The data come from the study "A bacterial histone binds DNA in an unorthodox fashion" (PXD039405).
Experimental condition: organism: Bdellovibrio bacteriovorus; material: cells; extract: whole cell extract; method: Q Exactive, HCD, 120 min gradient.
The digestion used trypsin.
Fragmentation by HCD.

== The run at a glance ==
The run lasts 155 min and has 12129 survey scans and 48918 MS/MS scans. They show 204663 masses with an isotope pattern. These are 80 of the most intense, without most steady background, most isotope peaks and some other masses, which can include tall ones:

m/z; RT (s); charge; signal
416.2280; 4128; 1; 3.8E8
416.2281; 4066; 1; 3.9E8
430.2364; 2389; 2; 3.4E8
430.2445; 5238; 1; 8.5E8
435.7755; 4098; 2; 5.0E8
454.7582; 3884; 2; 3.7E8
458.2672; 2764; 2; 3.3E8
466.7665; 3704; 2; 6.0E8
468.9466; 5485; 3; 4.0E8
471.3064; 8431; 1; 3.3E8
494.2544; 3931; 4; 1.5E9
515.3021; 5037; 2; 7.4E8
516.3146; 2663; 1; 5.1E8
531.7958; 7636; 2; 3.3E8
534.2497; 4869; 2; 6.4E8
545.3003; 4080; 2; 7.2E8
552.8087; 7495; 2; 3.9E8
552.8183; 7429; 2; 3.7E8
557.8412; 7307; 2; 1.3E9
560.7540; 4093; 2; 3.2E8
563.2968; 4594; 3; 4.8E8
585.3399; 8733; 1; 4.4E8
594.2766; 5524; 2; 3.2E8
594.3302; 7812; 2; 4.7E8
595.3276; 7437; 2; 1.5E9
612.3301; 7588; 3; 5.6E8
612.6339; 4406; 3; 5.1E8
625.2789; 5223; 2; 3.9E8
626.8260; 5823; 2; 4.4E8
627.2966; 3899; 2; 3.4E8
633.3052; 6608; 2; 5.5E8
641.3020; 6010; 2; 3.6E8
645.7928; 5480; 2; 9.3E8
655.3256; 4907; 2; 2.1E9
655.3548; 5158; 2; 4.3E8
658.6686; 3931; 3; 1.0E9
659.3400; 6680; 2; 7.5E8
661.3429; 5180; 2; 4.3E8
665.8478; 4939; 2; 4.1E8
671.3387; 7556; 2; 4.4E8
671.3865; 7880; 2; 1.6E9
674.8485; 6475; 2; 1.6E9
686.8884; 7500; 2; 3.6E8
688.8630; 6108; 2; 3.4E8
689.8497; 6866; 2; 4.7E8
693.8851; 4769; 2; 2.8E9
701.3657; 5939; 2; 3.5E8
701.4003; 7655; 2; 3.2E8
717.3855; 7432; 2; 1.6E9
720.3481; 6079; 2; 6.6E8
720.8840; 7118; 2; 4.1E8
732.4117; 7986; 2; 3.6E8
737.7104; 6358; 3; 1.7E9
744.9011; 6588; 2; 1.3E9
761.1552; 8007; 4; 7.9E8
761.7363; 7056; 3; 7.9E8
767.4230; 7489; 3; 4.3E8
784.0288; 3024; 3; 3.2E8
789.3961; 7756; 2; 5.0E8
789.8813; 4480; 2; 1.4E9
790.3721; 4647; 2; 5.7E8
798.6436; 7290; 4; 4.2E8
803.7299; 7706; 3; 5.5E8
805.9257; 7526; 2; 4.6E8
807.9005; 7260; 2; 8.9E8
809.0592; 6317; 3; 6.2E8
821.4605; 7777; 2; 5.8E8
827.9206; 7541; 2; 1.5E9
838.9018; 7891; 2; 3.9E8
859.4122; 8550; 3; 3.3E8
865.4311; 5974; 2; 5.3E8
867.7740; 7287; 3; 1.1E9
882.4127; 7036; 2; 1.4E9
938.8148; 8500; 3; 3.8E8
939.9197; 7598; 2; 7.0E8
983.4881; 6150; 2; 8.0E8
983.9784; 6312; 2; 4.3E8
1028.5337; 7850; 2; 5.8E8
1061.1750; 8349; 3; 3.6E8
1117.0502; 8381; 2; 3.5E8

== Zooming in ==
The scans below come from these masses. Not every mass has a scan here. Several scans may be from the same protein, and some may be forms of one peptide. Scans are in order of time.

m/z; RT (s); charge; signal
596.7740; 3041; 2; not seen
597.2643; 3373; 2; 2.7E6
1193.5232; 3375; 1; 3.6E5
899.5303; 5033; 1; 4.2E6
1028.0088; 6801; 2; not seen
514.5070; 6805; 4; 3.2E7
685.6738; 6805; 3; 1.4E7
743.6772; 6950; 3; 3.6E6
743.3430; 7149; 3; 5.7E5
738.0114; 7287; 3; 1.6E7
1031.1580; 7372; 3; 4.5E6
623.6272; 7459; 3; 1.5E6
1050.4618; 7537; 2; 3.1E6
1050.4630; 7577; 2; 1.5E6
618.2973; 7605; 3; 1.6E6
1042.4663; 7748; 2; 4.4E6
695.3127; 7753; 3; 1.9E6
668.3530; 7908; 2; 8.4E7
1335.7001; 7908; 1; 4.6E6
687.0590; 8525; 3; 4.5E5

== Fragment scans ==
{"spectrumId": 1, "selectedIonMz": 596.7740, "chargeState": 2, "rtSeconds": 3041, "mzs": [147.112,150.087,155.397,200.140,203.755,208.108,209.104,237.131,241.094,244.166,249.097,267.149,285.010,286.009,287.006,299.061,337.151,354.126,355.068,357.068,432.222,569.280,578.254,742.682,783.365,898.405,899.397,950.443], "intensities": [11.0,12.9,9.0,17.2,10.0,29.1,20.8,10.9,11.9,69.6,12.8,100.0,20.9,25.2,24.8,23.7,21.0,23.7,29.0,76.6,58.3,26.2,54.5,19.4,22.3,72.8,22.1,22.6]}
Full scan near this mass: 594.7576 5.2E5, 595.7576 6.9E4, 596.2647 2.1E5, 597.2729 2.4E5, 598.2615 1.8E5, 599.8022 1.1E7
Candidates, best first:
* FFDDVHNNGK (almost certain)
From: Serine protein kinase (prkA, Q6MR70)
Peak identities: 147.112 y(1), 267.149 a(2), 432.222 y(4), 569.280 y(5), 898.405 y(8)

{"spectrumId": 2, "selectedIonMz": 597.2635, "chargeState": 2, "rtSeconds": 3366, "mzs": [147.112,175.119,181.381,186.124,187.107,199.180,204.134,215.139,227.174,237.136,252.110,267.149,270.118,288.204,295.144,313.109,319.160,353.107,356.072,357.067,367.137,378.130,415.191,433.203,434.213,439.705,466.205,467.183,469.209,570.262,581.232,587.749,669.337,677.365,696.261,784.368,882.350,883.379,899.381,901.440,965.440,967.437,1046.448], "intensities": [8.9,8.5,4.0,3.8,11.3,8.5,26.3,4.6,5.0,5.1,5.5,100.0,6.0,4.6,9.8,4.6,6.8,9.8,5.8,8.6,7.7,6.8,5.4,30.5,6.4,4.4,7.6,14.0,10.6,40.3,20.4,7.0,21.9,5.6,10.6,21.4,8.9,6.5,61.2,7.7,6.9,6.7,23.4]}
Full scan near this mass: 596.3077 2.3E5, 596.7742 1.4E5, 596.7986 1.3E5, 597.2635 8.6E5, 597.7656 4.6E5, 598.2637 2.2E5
Against scan 1, the neutral mass is about 0.98 Da heavier. The peaks in common include scan 1's y(1). Moved by the same mass: scan 1's y(4) to 433.203, y(5) to 570.262, y(8) to 899.381.
Candidates, best first:
* FFDDVHNN[Deamidated]GK (almost certain)
From: Serine protein kinase (prkA, Q6MR70)
Peak identities: 147.112 y(1), 186.124 y(2)-H2O, 187.107 y(2)-NH3, 204.134 y(2), 237.136 VH internal, 252.110 HN internal, 267.149 a(2), 295.144 b(2), 319.160 y(3), 367.137 HNN[Deamidated] internal, 378.130 FDD internal, 415.191 y(4)-H2O, 433.203 y(4), 466.205 DVHN internal, 570.262 y(5), 669.337 y(6), 784.368 y(7), 882.350 y(8)-NH3, 899.381 y(8), 1046.448 y(9)

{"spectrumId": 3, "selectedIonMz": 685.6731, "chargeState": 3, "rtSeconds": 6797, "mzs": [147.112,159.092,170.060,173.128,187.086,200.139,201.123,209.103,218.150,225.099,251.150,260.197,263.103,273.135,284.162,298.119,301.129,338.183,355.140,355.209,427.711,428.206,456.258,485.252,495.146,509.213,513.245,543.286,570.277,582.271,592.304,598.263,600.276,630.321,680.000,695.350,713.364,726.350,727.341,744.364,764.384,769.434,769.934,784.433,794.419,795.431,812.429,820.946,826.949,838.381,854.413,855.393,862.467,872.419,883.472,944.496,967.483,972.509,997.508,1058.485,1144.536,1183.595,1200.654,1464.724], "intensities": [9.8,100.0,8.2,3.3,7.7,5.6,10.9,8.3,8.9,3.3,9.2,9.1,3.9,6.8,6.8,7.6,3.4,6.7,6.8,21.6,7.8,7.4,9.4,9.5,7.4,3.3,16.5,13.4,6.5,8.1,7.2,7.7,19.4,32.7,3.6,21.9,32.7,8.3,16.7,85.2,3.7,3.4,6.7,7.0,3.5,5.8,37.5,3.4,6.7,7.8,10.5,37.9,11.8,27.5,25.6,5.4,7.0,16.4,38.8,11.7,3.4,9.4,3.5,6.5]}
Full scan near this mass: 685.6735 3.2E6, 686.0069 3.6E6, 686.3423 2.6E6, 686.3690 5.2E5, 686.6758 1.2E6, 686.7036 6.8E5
Candidates, best first:
* FDLHSLVANWQNSSTHAK (almost certain)
From: Serine protein kinase (prkA, Q6MR70)
Peak identities: 147.112 y(1), 159.092 imm W, 200.139 y(2)-H2O, 201.123 y(2)-NH3, 209.103 HA internal, 218.150 y(2), 225.099 HS internal, 251.150 LH internal, 263.103 b(2), 273.135 NW-CO internal, 301.129 NW internal, 338.183 y(3)-NH3, 355.209 y(3), 427.711 y(8)-H2O^2, 428.206 y(8)-NH3^2, 456.258 y(4), 485.252 a(4), 513.245 b(4), 543.286 y(5), 582.271 b(5)-H2O, 592.304 b(10)^2, 600.276 b(5), 630.321 y(6), 680.000 p-NH3^3, 695.350 b(6)-H2O, 713.364 b(6), 726.350 y(7)-H2O, 727.341 y(7)-NH3, 744.364 y(7), 784.433 a(7), 794.419 b(7)-H2O, 812.429 b(7), 854.413 y(8)-H2O, 855.393 y(8)-NH3, 872.419 y(8), 883.472 b(8), 997.508 b(9), 1058.485 y(9), 1183.595 b(10)

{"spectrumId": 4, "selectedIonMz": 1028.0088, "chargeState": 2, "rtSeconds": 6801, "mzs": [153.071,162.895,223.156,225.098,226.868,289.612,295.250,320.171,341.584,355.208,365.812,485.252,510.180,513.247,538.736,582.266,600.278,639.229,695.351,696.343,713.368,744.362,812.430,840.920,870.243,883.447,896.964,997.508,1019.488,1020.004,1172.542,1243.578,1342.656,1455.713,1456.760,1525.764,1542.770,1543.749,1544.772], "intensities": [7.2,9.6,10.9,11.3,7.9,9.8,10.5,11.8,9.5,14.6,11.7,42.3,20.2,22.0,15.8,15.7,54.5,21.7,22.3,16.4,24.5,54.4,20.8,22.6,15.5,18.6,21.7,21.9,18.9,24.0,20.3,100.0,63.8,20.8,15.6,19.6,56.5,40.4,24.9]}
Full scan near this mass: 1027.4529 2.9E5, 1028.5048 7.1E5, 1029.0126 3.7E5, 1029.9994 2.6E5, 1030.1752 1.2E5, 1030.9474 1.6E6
The same neutral mass as scan 3, in a different charge state and at about the same time. The peaks in common include that scan's b(4), b(5), b(6), b(7), b(9), y(3) and y(7).
Candidates, best first:
* FDLHSLVANWQNSSTHAK (almost certain)
From: Serine protein kinase (prkA, Q6MR70)
Peak identities: 225.098 HS internal, 355.208 y(3), 485.252 a(4), 513.247 b(4), 582.266 b(5)-H2O, 600.278 b(5), 695.351 b(6)-H2O, 713.368 b(6), 744.362 y(7), 812.430 b(7), 896.964 y(16)^2, 997.508 b(9), 1019.488 p-NH3^2, 1172.542 y(10), 1243.578 y(11), 1342.656 y(12), 1455.713 y(13), 1525.764 y(14)-NH3, 1542.770 y(14)

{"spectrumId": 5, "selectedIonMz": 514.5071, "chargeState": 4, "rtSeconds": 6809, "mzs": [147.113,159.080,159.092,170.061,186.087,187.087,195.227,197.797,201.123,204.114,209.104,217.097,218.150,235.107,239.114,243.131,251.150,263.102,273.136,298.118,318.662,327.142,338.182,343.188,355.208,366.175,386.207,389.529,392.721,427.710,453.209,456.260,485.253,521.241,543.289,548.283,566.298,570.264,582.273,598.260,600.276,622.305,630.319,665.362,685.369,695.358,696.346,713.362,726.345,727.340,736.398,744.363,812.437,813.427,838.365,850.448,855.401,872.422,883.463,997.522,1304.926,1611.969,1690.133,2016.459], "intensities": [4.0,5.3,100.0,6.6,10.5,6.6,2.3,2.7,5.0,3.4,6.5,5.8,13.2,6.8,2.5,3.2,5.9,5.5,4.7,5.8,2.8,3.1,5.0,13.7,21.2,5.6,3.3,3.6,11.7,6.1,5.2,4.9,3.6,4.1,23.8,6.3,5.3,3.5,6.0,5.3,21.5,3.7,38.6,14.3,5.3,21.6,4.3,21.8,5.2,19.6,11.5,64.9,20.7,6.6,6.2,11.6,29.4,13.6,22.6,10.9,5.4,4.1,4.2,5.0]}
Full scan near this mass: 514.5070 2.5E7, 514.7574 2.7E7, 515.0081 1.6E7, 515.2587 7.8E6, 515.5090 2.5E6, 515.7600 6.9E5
The same neutral mass as scan 3, at another charge and at about the same time. Recurring here: scan 3's y(1), y(2), y(3), y(4), y(5), y(6), y(7) and y(8).
Candidates, best first:
* FDLHSLVANWQNSSTHAK (almost certain)
From: Serine protein kinase (prkA, Q6MR70)
Peak identities: 147.113 y(1), 159.092 imm W, 186.087 AN internal, 201.123 y(2)-NH3, 209.104 HA internal, 218.150 y(2), 235.107 a(2), 239.114 TH internal, 251.150 LH internal, 263.102 b(2), 338.182 y(3)-NH3, 355.208 y(3), 366.175 DLH internal, 427.710 y(8)-H2O^2, 453.209 DLHS internal, 456.260 y(4), 521.241 y(9)-NH3^2, 543.289 y(5), 582.273 b(5)-H2O, 600.276 b(5), 622.305 y(11)^2, 630.319 y(6), 685.369 a(6), 695.358 b(6)-H2O, 713.362 b(6), 726.345 y(7)-H2O, 727.340 y(7)-NH3, 744.363 y(7), 812.437 b(7), 855.401 y(8)-NH3, 872.422 y(8), 883.463 b(8), 997.522 b(9)

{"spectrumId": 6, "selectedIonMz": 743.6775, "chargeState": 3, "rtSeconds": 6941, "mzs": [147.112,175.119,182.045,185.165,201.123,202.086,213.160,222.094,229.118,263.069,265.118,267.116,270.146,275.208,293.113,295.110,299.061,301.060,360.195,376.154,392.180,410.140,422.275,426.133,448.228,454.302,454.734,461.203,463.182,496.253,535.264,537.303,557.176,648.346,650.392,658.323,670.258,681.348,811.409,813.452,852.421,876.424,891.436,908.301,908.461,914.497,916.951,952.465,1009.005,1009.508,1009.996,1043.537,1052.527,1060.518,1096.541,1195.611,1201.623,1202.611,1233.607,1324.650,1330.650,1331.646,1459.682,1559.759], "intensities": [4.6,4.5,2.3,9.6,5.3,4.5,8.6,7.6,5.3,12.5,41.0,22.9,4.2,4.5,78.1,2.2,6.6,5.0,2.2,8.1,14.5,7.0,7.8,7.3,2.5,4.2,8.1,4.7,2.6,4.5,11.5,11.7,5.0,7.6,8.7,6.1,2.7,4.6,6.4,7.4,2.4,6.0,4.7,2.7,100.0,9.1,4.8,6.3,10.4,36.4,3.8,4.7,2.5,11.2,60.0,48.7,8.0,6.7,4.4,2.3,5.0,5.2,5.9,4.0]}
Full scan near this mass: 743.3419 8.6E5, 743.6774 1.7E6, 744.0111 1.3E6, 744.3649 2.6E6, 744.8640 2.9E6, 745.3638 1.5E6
Candidates, best first:
* MYDM[Oxidation]IVEEGTETYLDFKK with an M+1 precursor (about even)
* MYDM[Oxidation]IVEEGTETYIDFKK with an M+1 precursor (about even)
From: Serine protein kinase (prkA, Q6MR70)
Peak identities (best match): 147.112 y(1), 267.116 a(2), 275.208 y(2), 295.110 b(2), 410.140 b(3), 422.275 y(3), 537.303 y(4), 557.176 b(4), 650.392 y(5), 670.258 b(5), 813.452 y(6), 914.497 y(7), 1043.537 y(8), 1201.623 y(10), 1330.650 y(11), 1331.646 y(11) 13C, 1459.682 y(12)

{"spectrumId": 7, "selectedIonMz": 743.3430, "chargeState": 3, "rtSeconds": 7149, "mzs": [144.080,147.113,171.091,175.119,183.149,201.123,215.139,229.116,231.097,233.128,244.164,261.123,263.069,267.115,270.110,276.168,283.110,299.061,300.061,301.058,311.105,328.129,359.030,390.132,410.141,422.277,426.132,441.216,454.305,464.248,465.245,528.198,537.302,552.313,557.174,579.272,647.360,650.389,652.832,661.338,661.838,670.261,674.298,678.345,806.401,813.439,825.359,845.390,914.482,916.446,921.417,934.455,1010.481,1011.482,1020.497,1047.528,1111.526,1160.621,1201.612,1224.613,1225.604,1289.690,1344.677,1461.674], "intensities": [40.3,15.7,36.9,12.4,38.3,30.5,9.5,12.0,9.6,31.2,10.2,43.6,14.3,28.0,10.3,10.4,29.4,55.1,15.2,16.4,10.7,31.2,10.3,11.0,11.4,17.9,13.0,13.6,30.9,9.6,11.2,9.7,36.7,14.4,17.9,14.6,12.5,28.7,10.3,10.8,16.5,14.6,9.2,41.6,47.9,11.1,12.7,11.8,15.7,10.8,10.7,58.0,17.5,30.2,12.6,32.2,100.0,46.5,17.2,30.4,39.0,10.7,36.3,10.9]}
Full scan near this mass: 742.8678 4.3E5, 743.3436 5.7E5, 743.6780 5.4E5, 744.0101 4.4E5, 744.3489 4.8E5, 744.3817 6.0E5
Candidates, best first:
* M[Oxidation]YDMIVEEGTETYLDFKK (about even)
* M[Oxidation]YDMIVEEGTETYIDFKK (about even)
From: Serine protein kinase (prkA, Q6MR70)
Peak identities (best match): 147.113 y(1), 283.110 a(2), 311.105 b(2), 422.277 y(3), 426.132 b(3), 537.302 y(4), 557.174 b(4), 650.389 y(5), 670.261 b(5), 813.439 y(6), 914.482 y(7), 1201.612 y(10)

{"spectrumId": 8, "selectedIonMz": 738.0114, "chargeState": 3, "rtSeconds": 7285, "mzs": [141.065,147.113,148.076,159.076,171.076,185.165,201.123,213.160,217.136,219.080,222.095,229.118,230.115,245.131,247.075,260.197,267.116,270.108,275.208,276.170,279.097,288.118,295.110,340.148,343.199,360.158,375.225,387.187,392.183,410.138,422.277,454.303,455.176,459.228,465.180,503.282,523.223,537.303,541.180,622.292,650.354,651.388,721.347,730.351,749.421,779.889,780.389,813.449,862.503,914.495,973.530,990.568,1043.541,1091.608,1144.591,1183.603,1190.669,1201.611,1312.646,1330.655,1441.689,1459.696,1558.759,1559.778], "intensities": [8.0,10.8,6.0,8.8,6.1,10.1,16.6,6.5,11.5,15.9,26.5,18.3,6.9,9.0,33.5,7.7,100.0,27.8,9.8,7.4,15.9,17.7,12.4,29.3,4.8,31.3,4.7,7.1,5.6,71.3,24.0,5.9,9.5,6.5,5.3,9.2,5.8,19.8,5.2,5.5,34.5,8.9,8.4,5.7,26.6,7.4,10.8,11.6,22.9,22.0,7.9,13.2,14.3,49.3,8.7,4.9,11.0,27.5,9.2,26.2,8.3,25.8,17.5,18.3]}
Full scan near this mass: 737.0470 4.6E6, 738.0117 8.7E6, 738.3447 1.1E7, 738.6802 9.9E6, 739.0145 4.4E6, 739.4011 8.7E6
Candidates, best first:
* MYDMIVEEGTETYLDFKK (about even)
* MYDMIVEEGTETYIDFKK (about even)
From: Serine protein kinase (prkA, Q6MR70)
Peak identities (best match): 141.065 GT-H2O internal, 147.113 y(1), 159.076 GT internal, 185.165 IV-CO internal, 201.123 VE-CO internal, 213.160 IV internal, 217.136 MI-CO internal, 219.080 DM-CO internal, 229.118 VE internal, 245.131 MI internal, 247.075 DM internal, 267.116 a(2), 270.108 EGT-H2O internal, 275.208 y(2), 276.170 FK internal, 279.097 YD internal, 288.118 EGT internal, 295.110 b(2), 360.158 DMI internal, 392.183 YLD internal, 410.138 b(3), 422.277 y(3), 459.228 DMIV internal, 523.223 YDMI internal, 537.303 y(4), 541.180 b(4), 721.347 y(12)-H2O^2, 730.351 y(12)^2, 779.889 y(13)^2, 780.389 y(13)^2 13C, 813.449 y(6), 914.495 y(7), 1043.541 y(8), 1144.591 y(9), 1183.603 y(10)-H2O, 1201.611 y(10), 1312.646 y(11)-H2O, 1330.655 y(11), 1441.689 y(12)-H2O, 1459.696 y(12), 1558.759 y(13)

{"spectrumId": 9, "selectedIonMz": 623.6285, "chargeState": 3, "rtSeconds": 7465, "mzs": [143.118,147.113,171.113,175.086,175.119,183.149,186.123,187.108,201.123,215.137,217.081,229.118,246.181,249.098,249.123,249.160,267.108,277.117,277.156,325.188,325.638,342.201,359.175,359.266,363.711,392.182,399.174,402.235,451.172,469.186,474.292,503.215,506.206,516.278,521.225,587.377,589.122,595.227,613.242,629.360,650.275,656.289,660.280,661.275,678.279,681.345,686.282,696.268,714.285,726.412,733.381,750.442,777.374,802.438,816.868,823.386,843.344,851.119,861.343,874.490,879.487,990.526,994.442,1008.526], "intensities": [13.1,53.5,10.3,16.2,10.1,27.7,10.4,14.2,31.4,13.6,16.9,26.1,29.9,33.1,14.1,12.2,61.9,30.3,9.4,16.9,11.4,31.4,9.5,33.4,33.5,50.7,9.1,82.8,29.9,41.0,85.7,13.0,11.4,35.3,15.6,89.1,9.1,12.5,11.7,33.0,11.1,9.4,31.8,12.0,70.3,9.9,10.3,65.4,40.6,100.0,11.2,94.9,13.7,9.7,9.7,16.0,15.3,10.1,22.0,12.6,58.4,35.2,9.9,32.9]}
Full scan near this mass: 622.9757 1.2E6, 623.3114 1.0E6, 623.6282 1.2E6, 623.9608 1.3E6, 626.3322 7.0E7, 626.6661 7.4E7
Candidates, best first:
* EHW[Oxidation]SGTFEEYLDLVK (more likely than not)
From: Serine protein kinase (prkA, Q6MR70), if the peptide is right
Peak identities: 147.113 y(1), 201.123 LD-CO internal, 229.118 LD internal, 246.181 y(2), 249.098 b(2)-H2O, 249.123 TF internal, 249.160 YL-CO internal, 267.108 b(2), 277.117 FE internal, 277.156 YL internal, 342.201 LDL internal, 359.266 y(3), 392.182 YLD internal, 451.172 b(3)-H2O, 469.186 b(3), 474.292 y(4), 521.225 EYLD internal, 587.377 y(5), 595.227 b(5)-H2O, 613.242 b(5), 696.268 b(6)-H2O, 714.285 b(6), 750.442 y(6), 843.344 b(7)-H2O, 861.343 b(7), 879.487 y(7), 990.526 y(8)-H2O, 1008.526 y(8)

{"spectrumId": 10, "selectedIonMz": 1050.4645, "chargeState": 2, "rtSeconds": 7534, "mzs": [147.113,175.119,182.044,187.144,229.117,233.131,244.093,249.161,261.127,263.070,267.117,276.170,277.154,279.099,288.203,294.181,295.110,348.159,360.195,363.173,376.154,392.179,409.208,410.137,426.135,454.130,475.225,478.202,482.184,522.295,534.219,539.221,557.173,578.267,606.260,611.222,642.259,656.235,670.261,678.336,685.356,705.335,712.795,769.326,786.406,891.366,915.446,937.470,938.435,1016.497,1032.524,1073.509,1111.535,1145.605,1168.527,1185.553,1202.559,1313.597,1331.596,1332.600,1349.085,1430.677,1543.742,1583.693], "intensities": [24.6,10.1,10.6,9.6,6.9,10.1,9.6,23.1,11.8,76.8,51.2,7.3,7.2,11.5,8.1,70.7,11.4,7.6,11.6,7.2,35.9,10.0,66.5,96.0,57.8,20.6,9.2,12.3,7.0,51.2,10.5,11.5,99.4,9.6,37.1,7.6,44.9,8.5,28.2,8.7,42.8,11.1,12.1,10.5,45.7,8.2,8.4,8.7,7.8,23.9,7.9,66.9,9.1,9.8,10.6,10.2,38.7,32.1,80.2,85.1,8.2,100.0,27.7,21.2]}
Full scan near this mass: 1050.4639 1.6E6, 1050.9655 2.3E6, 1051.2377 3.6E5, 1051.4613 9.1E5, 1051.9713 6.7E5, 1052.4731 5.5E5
Candidates, best first:
* MYDM[Oxidation]IVEEGTETYLDFK (about even)
* MYDM[Oxidation]IVEEGTETYIDFK (about even)
* M[Oxidation]YDMIVEEGTETYLDFK (less likely)
From: Serine protein kinase (prkA, Q6MR70)
Peak identities (best match): 147.113 y(1), 229.117 VE internal, 233.131 M[Oxidation]I-CO internal, 261.127 M[Oxidation]I internal, 263.070 DM[Oxidation] internal, 267.117 a(2), 276.170 y(2)-H2O, 277.154 y(2)-NH3, 279.099 YD internal, 294.181 y(2), 295.110 b(2), 360.195 M[Oxidation]IV internal, 376.154 DM[Oxidation]I internal, 392.179 y(3)-NH3, 409.208 y(3), 410.137 b(3), 426.135 YDM[Oxidation] internal, 475.225 DM[Oxidation]IV internal, 522.295 y(4), 539.221 YDM[Oxidation]I internal, 557.173 b(4), 606.260 b(5)-CH4SO, 642.259 a(5), 670.261 b(5), 685.356 y(5), 769.326 b(6), 786.406 y(6), 915.446 y(7), 1016.497 y(8), 1073.509 y(9), 1202.559 y(10), 1313.597 y(11)-H2O, 1331.596 y(11), 1332.600 y(11) 13C, 1430.677 y(12), 1543.742 y(13)

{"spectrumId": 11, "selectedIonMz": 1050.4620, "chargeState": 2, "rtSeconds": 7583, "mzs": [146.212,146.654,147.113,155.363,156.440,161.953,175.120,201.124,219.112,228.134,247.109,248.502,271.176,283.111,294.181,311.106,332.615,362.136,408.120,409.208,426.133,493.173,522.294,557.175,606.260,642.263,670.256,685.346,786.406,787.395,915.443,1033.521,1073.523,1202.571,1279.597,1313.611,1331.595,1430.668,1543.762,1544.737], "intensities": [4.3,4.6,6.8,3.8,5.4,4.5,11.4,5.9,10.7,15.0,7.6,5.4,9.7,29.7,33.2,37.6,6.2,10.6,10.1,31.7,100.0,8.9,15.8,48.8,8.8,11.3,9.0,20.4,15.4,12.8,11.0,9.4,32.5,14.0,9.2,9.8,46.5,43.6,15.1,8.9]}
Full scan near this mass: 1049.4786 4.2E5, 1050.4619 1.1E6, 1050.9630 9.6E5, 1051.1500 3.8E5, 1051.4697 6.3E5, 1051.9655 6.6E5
Candidates, best first:
* M[Oxidation]YDMIVEEGTETYLDFK (about even)
* M[Oxidation]YDMIVEEGTETYIDFK (about even)
From: Serine protein kinase (prkA, Q6MR70)
Peak identities (best match): 147.113 y(1), 247.109 b(2)-CH4SO, 283.111 a(2), 294.181 y(2), 311.106 b(2), 362.136 b(3)-CH4SO, 408.120 b(3)-H2O, 409.208 y(3), 426.133 b(3), 493.173 b(4)-CH4SO, 522.294 y(4), 557.175 b(4), 606.260 b(5)-CH4SO, 642.263 a(5), 670.256 b(5), 685.346 y(5), 786.406 y(6), 915.443 y(7), 1073.523 y(9), 1202.571 y(10), 1331.595 y(11), 1430.668 y(12), 1543.762 y(13)

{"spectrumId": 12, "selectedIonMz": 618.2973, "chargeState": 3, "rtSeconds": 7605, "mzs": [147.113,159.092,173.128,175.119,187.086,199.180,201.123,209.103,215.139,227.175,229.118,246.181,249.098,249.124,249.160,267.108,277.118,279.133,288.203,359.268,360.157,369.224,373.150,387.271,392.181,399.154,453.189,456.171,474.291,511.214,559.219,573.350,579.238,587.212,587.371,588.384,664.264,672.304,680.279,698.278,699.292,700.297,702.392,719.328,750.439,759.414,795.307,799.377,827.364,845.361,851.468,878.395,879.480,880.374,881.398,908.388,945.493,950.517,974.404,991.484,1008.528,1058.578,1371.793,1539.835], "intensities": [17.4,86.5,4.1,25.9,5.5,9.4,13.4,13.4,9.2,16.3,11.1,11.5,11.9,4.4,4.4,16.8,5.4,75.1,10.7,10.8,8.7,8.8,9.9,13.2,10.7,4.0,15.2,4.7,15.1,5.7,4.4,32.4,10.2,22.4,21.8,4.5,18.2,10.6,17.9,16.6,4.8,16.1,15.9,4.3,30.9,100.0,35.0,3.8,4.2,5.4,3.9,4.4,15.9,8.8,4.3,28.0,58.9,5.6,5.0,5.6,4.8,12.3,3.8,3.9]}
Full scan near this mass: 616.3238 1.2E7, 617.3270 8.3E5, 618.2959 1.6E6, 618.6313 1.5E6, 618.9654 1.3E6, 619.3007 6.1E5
Candidates, best first:
* EHWSGTFEEYLDLVK (almost certain)
From: Serine protein kinase (prkA, Q6MR70)
Peak identities: 147.113 y(1), 159.092 imm W, 246.181 y(2), 249.098 b(2)-H2O, 267.108 b(2), 359.268 y(3), 392.181 YLD internal, 453.189 b(3), 474.291 y(4), 579.238 b(5)-H2O, 587.371 y(5), 680.279 b(6)-H2O, 698.278 b(6), 750.439 y(6), 845.361 b(7), 879.480 y(7), 974.404 b(8), 991.484 y(8)-NH3, 1008.528 y(8)

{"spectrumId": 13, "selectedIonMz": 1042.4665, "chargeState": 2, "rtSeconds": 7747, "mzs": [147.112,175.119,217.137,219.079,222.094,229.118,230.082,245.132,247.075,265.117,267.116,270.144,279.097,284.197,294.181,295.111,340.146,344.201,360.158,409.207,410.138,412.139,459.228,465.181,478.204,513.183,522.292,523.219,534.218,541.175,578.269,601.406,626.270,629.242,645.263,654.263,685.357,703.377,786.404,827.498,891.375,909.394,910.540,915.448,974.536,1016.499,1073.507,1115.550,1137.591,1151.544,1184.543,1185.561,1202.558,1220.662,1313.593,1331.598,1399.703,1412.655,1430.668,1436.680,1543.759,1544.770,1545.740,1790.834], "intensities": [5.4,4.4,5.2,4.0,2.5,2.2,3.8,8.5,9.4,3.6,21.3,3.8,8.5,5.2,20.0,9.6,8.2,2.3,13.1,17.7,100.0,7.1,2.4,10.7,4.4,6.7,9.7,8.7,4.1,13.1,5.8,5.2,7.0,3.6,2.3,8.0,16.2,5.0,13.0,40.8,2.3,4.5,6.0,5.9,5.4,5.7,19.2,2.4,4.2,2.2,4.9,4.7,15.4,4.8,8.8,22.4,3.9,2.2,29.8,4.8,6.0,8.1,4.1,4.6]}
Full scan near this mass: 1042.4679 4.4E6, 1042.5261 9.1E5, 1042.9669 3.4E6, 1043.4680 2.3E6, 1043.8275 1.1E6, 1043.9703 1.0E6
Candidates, best first:
* MYDMIVEEGTETYLDFK (about even)
* MYDMIVEEGTETYIDFK (about even)
From: Serine protein kinase (prkA, Q6MR70)
Peak identities (best match): 147.112 y(1), 217.137 MI-CO internal, 219.079 DM-CO internal, 229.118 VE internal, 245.132 MI internal, 247.075 DM internal, 265.117 TY internal, 267.116 a(2), 279.097 YD internal, 294.181 y(2), 295.111 b(2), 344.201 MIV internal, 360.158 DMI internal, 409.207 y(3), 410.138 b(3), 459.228 DMIV internal, 513.183 a(4), 522.292 y(4), 523.219 YDMI internal, 541.175 b(4), 626.270 a(5), 654.263 b(5), 685.357 y(5), 786.404 y(6), 915.448 y(7), 1016.499 y(8), 1073.507 y(9), 1184.543 y(10)-H2O, 1202.558 y(10), 1313.593 y(11)-H2O, 1331.598 y(11), 1412.655 y(12)-H2O, 1430.668 y(12), 1543.759 y(13), 1544.770 y(13) 13C

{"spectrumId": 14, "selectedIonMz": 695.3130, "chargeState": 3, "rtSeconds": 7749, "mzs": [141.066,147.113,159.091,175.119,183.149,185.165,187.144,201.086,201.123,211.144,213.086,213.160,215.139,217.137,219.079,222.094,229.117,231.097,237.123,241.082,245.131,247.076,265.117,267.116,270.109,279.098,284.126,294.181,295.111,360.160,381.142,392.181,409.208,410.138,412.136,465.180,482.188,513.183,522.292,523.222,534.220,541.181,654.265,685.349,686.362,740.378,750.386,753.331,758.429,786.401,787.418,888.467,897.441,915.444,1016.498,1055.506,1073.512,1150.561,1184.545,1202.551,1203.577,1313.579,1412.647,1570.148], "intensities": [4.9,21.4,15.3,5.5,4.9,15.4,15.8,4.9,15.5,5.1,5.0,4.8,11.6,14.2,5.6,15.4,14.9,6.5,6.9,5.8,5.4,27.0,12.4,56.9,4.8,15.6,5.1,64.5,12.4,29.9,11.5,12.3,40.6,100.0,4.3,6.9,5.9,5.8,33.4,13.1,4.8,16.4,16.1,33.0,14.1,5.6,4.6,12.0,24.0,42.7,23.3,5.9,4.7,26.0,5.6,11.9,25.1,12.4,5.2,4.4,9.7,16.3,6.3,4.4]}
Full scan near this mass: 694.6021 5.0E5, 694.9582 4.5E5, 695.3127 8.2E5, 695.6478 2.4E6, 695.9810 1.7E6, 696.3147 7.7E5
Candidates, best first:
* MYDMIVEEGTETYLDFK (about even)
* MYDMIVEEGTETYIDFK (about even)
From: Serine protein kinase (prkA, Q6MR70)
Peak identities (best match): 147.113 y(1), 185.165 IV-CO internal, 201.123 VE-CO internal, 213.086 TE-H2O internal, 213.160 IV internal, 217.137 MI-CO internal, 219.079 DM-CO internal, 229.117 VE internal, 231.097 TE internal, 237.123 TY-CO internal, 245.131 MI internal, 247.076 DM internal, 265.117 TY internal, 267.116 a(2), 279.098 YD internal, 294.181 y(2), 295.111 b(2), 360.160 DMI internal, 392.181 y(3)-NH3, 409.208 y(3), 410.138 b(3), 513.183 a(4), 522.292 y(4), 523.222 YDMI internal, 541.181 b(4), 654.265 b(5), 685.349 y(5), 753.331 b(6), 786.401 y(6), 897.441 y(7)-H2O, 915.444 y(7), 1016.498 y(8), 1055.506 y(9)-H2O, 1073.512 y(9), 1184.545 y(10)-H2O, 1202.551 y(10), 1313.579 y(11)-H2O, 1412.647 y(12)-H2O

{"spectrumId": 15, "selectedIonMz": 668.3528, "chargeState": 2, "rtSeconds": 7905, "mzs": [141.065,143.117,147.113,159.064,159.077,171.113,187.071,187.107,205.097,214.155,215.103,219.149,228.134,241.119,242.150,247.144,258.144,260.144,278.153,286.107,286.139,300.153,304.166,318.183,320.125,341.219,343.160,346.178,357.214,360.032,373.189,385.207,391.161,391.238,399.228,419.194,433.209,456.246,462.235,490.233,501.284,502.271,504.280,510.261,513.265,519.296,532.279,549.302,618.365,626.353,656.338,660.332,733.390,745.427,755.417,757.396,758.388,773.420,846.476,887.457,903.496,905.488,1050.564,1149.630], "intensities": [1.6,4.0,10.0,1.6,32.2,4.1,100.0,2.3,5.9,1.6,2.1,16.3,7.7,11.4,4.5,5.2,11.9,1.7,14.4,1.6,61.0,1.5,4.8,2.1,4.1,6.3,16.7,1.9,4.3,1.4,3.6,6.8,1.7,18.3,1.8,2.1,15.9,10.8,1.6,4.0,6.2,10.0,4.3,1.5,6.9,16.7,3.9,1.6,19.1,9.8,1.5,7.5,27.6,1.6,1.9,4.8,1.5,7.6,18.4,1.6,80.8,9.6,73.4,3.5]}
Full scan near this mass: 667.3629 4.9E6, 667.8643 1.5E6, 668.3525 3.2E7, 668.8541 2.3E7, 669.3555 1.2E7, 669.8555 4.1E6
Candidates, best first:
* DAVFGLDVQLMK (almost certain)
From: Serine protein kinase (prkA, Q6MR70)
Peak identities: 143.117 AV-CO internal, 147.113 y(1), 159.077 a(2), 171.113 AV internal, 187.071 b(2), 187.107 DV-CO internal, 205.097 FG internal, 214.155 QL-CO internal, 215.103 DV internal, 219.149 VF-CO internal, 228.134 VQ internal, 242.150 QL internal, 247.144 VF internal, 258.144 a(3), 260.144 y(2)-H2O, 278.153 y(2), 286.139 b(3), 304.166 VFG internal, 318.183 AVF internal, 341.219 VQL internal, 343.160 DVQ internal, 373.189 QLM internal, 385.207 GLDV internal, 391.238 y(3), 433.209 b(4), 456.246 LDVQ internal, 462.235 a(5), 490.233 b(5), 501.284 y(4)-H2O, 502.271 y(4)-NH3, 519.296 y(4), 618.365 y(5), 733.390 y(6), 846.476 y(7), 903.496 y(8), 1050.564 y(9), 1149.630 y(10)

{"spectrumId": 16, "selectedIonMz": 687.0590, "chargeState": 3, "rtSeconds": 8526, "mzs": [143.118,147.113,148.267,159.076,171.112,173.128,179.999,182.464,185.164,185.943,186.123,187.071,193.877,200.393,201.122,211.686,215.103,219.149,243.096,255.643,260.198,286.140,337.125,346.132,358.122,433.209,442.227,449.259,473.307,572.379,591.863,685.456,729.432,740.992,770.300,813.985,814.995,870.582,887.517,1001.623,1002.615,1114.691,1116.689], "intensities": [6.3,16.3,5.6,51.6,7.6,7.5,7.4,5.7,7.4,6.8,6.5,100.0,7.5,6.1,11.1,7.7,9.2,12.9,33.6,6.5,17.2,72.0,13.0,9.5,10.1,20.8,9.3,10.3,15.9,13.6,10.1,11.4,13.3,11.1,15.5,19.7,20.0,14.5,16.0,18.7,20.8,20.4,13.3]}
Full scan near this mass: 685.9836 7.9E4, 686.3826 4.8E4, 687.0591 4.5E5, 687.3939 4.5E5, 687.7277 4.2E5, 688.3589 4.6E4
Relative to scan 15, this peptide measures about 723.46 Da heavier. Shared peaks include that scan's b(2), b(3), b(4) and y(1). Moved by the same mass: that scan's y(2) to 1001.623 (y(8) here), y(3) to 1114.691 (y(9) here).
Candidates, best first:
* DAVFGLDVQLMK[Carbamidomethyl]LVNVLK (more likely than not)
From: Serine protein kinase (prkA, Q6MR70), if the peptide is right
Peak identities: 143.118 AV-CO internal, 147.113 y(1), 159.076 a(2), 171.112 AV internal, 187.071 b(2), 215.103 DV internal, 260.198 y(2), 286.140 b(3), 433.209 b(4), 473.307 y(4), 572.379 y(5), 685.456 y(6), 813.985 y(14)^2, 870.582 y(7), 887.517 y(15)^2, 1001.623 y(8), 1114.691 y(9)

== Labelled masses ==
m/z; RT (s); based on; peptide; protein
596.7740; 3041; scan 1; FFDDVHNNGK; prkA
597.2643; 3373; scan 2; FFDDVHNN[Deamidated]GK; prkA
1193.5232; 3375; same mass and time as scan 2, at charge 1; FFDDVHNN[Deamidated]GK; prkA
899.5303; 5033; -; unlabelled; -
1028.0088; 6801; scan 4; FDLHSLVANWQNSSTHAK; prkA
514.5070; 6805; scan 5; FDLHSLVANWQNSSTHAK; prkA
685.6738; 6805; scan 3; FDLHSLVANWQNSSTHAK; prkA
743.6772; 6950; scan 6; MYDM[Oxidation]IVEEGTETYLDFKK with an M+1 precursor (I or L uncertain); prkA
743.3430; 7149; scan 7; M[Oxidation]YDMIVEEGTETYLDFKK (I or L uncertain); prkA
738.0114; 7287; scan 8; MYDMIVEEGTETYLDFKK (I or L uncertain); prkA
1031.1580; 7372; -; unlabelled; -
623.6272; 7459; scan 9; EHW[Oxidation]SGTFEEYLDLVK (uncertain); prkA, if the peptide is right
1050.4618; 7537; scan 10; MYDM[Oxidation]IVEEGTETYLDFK (site uncertain); prkA
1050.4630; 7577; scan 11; M[Oxidation]YDMIVEEGTETYLDFK (I or L uncertain); prkA
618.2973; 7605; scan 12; EHWSGTFEEYLDLVK; prkA
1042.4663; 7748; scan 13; MYDMIVEEGTETYLDFK (I or L uncertain); prkA
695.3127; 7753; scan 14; MYDMIVEEGTETYLDFK (I or L uncertain); prkA
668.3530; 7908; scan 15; DAVFGLDVQLMK; prkA
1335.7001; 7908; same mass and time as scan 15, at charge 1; DAVFGLDVQLMK; prkA
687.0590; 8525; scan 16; DAVFGLDVQLMK[Carbamidomethyl]LVNVLK (uncertain); prkA, if the peptide is right

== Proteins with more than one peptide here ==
- Scans 1, 2, 3, 4, 5, 6, 7, 8, 10, 11, 12, 13, 14 and 15: 6 peptides of Serine protein kinase (prkA, Q6MR70). These scans cover residues 5-37, 50-67 and 74-95 of its 691 residues. Scans 9 and 16 may belong here too.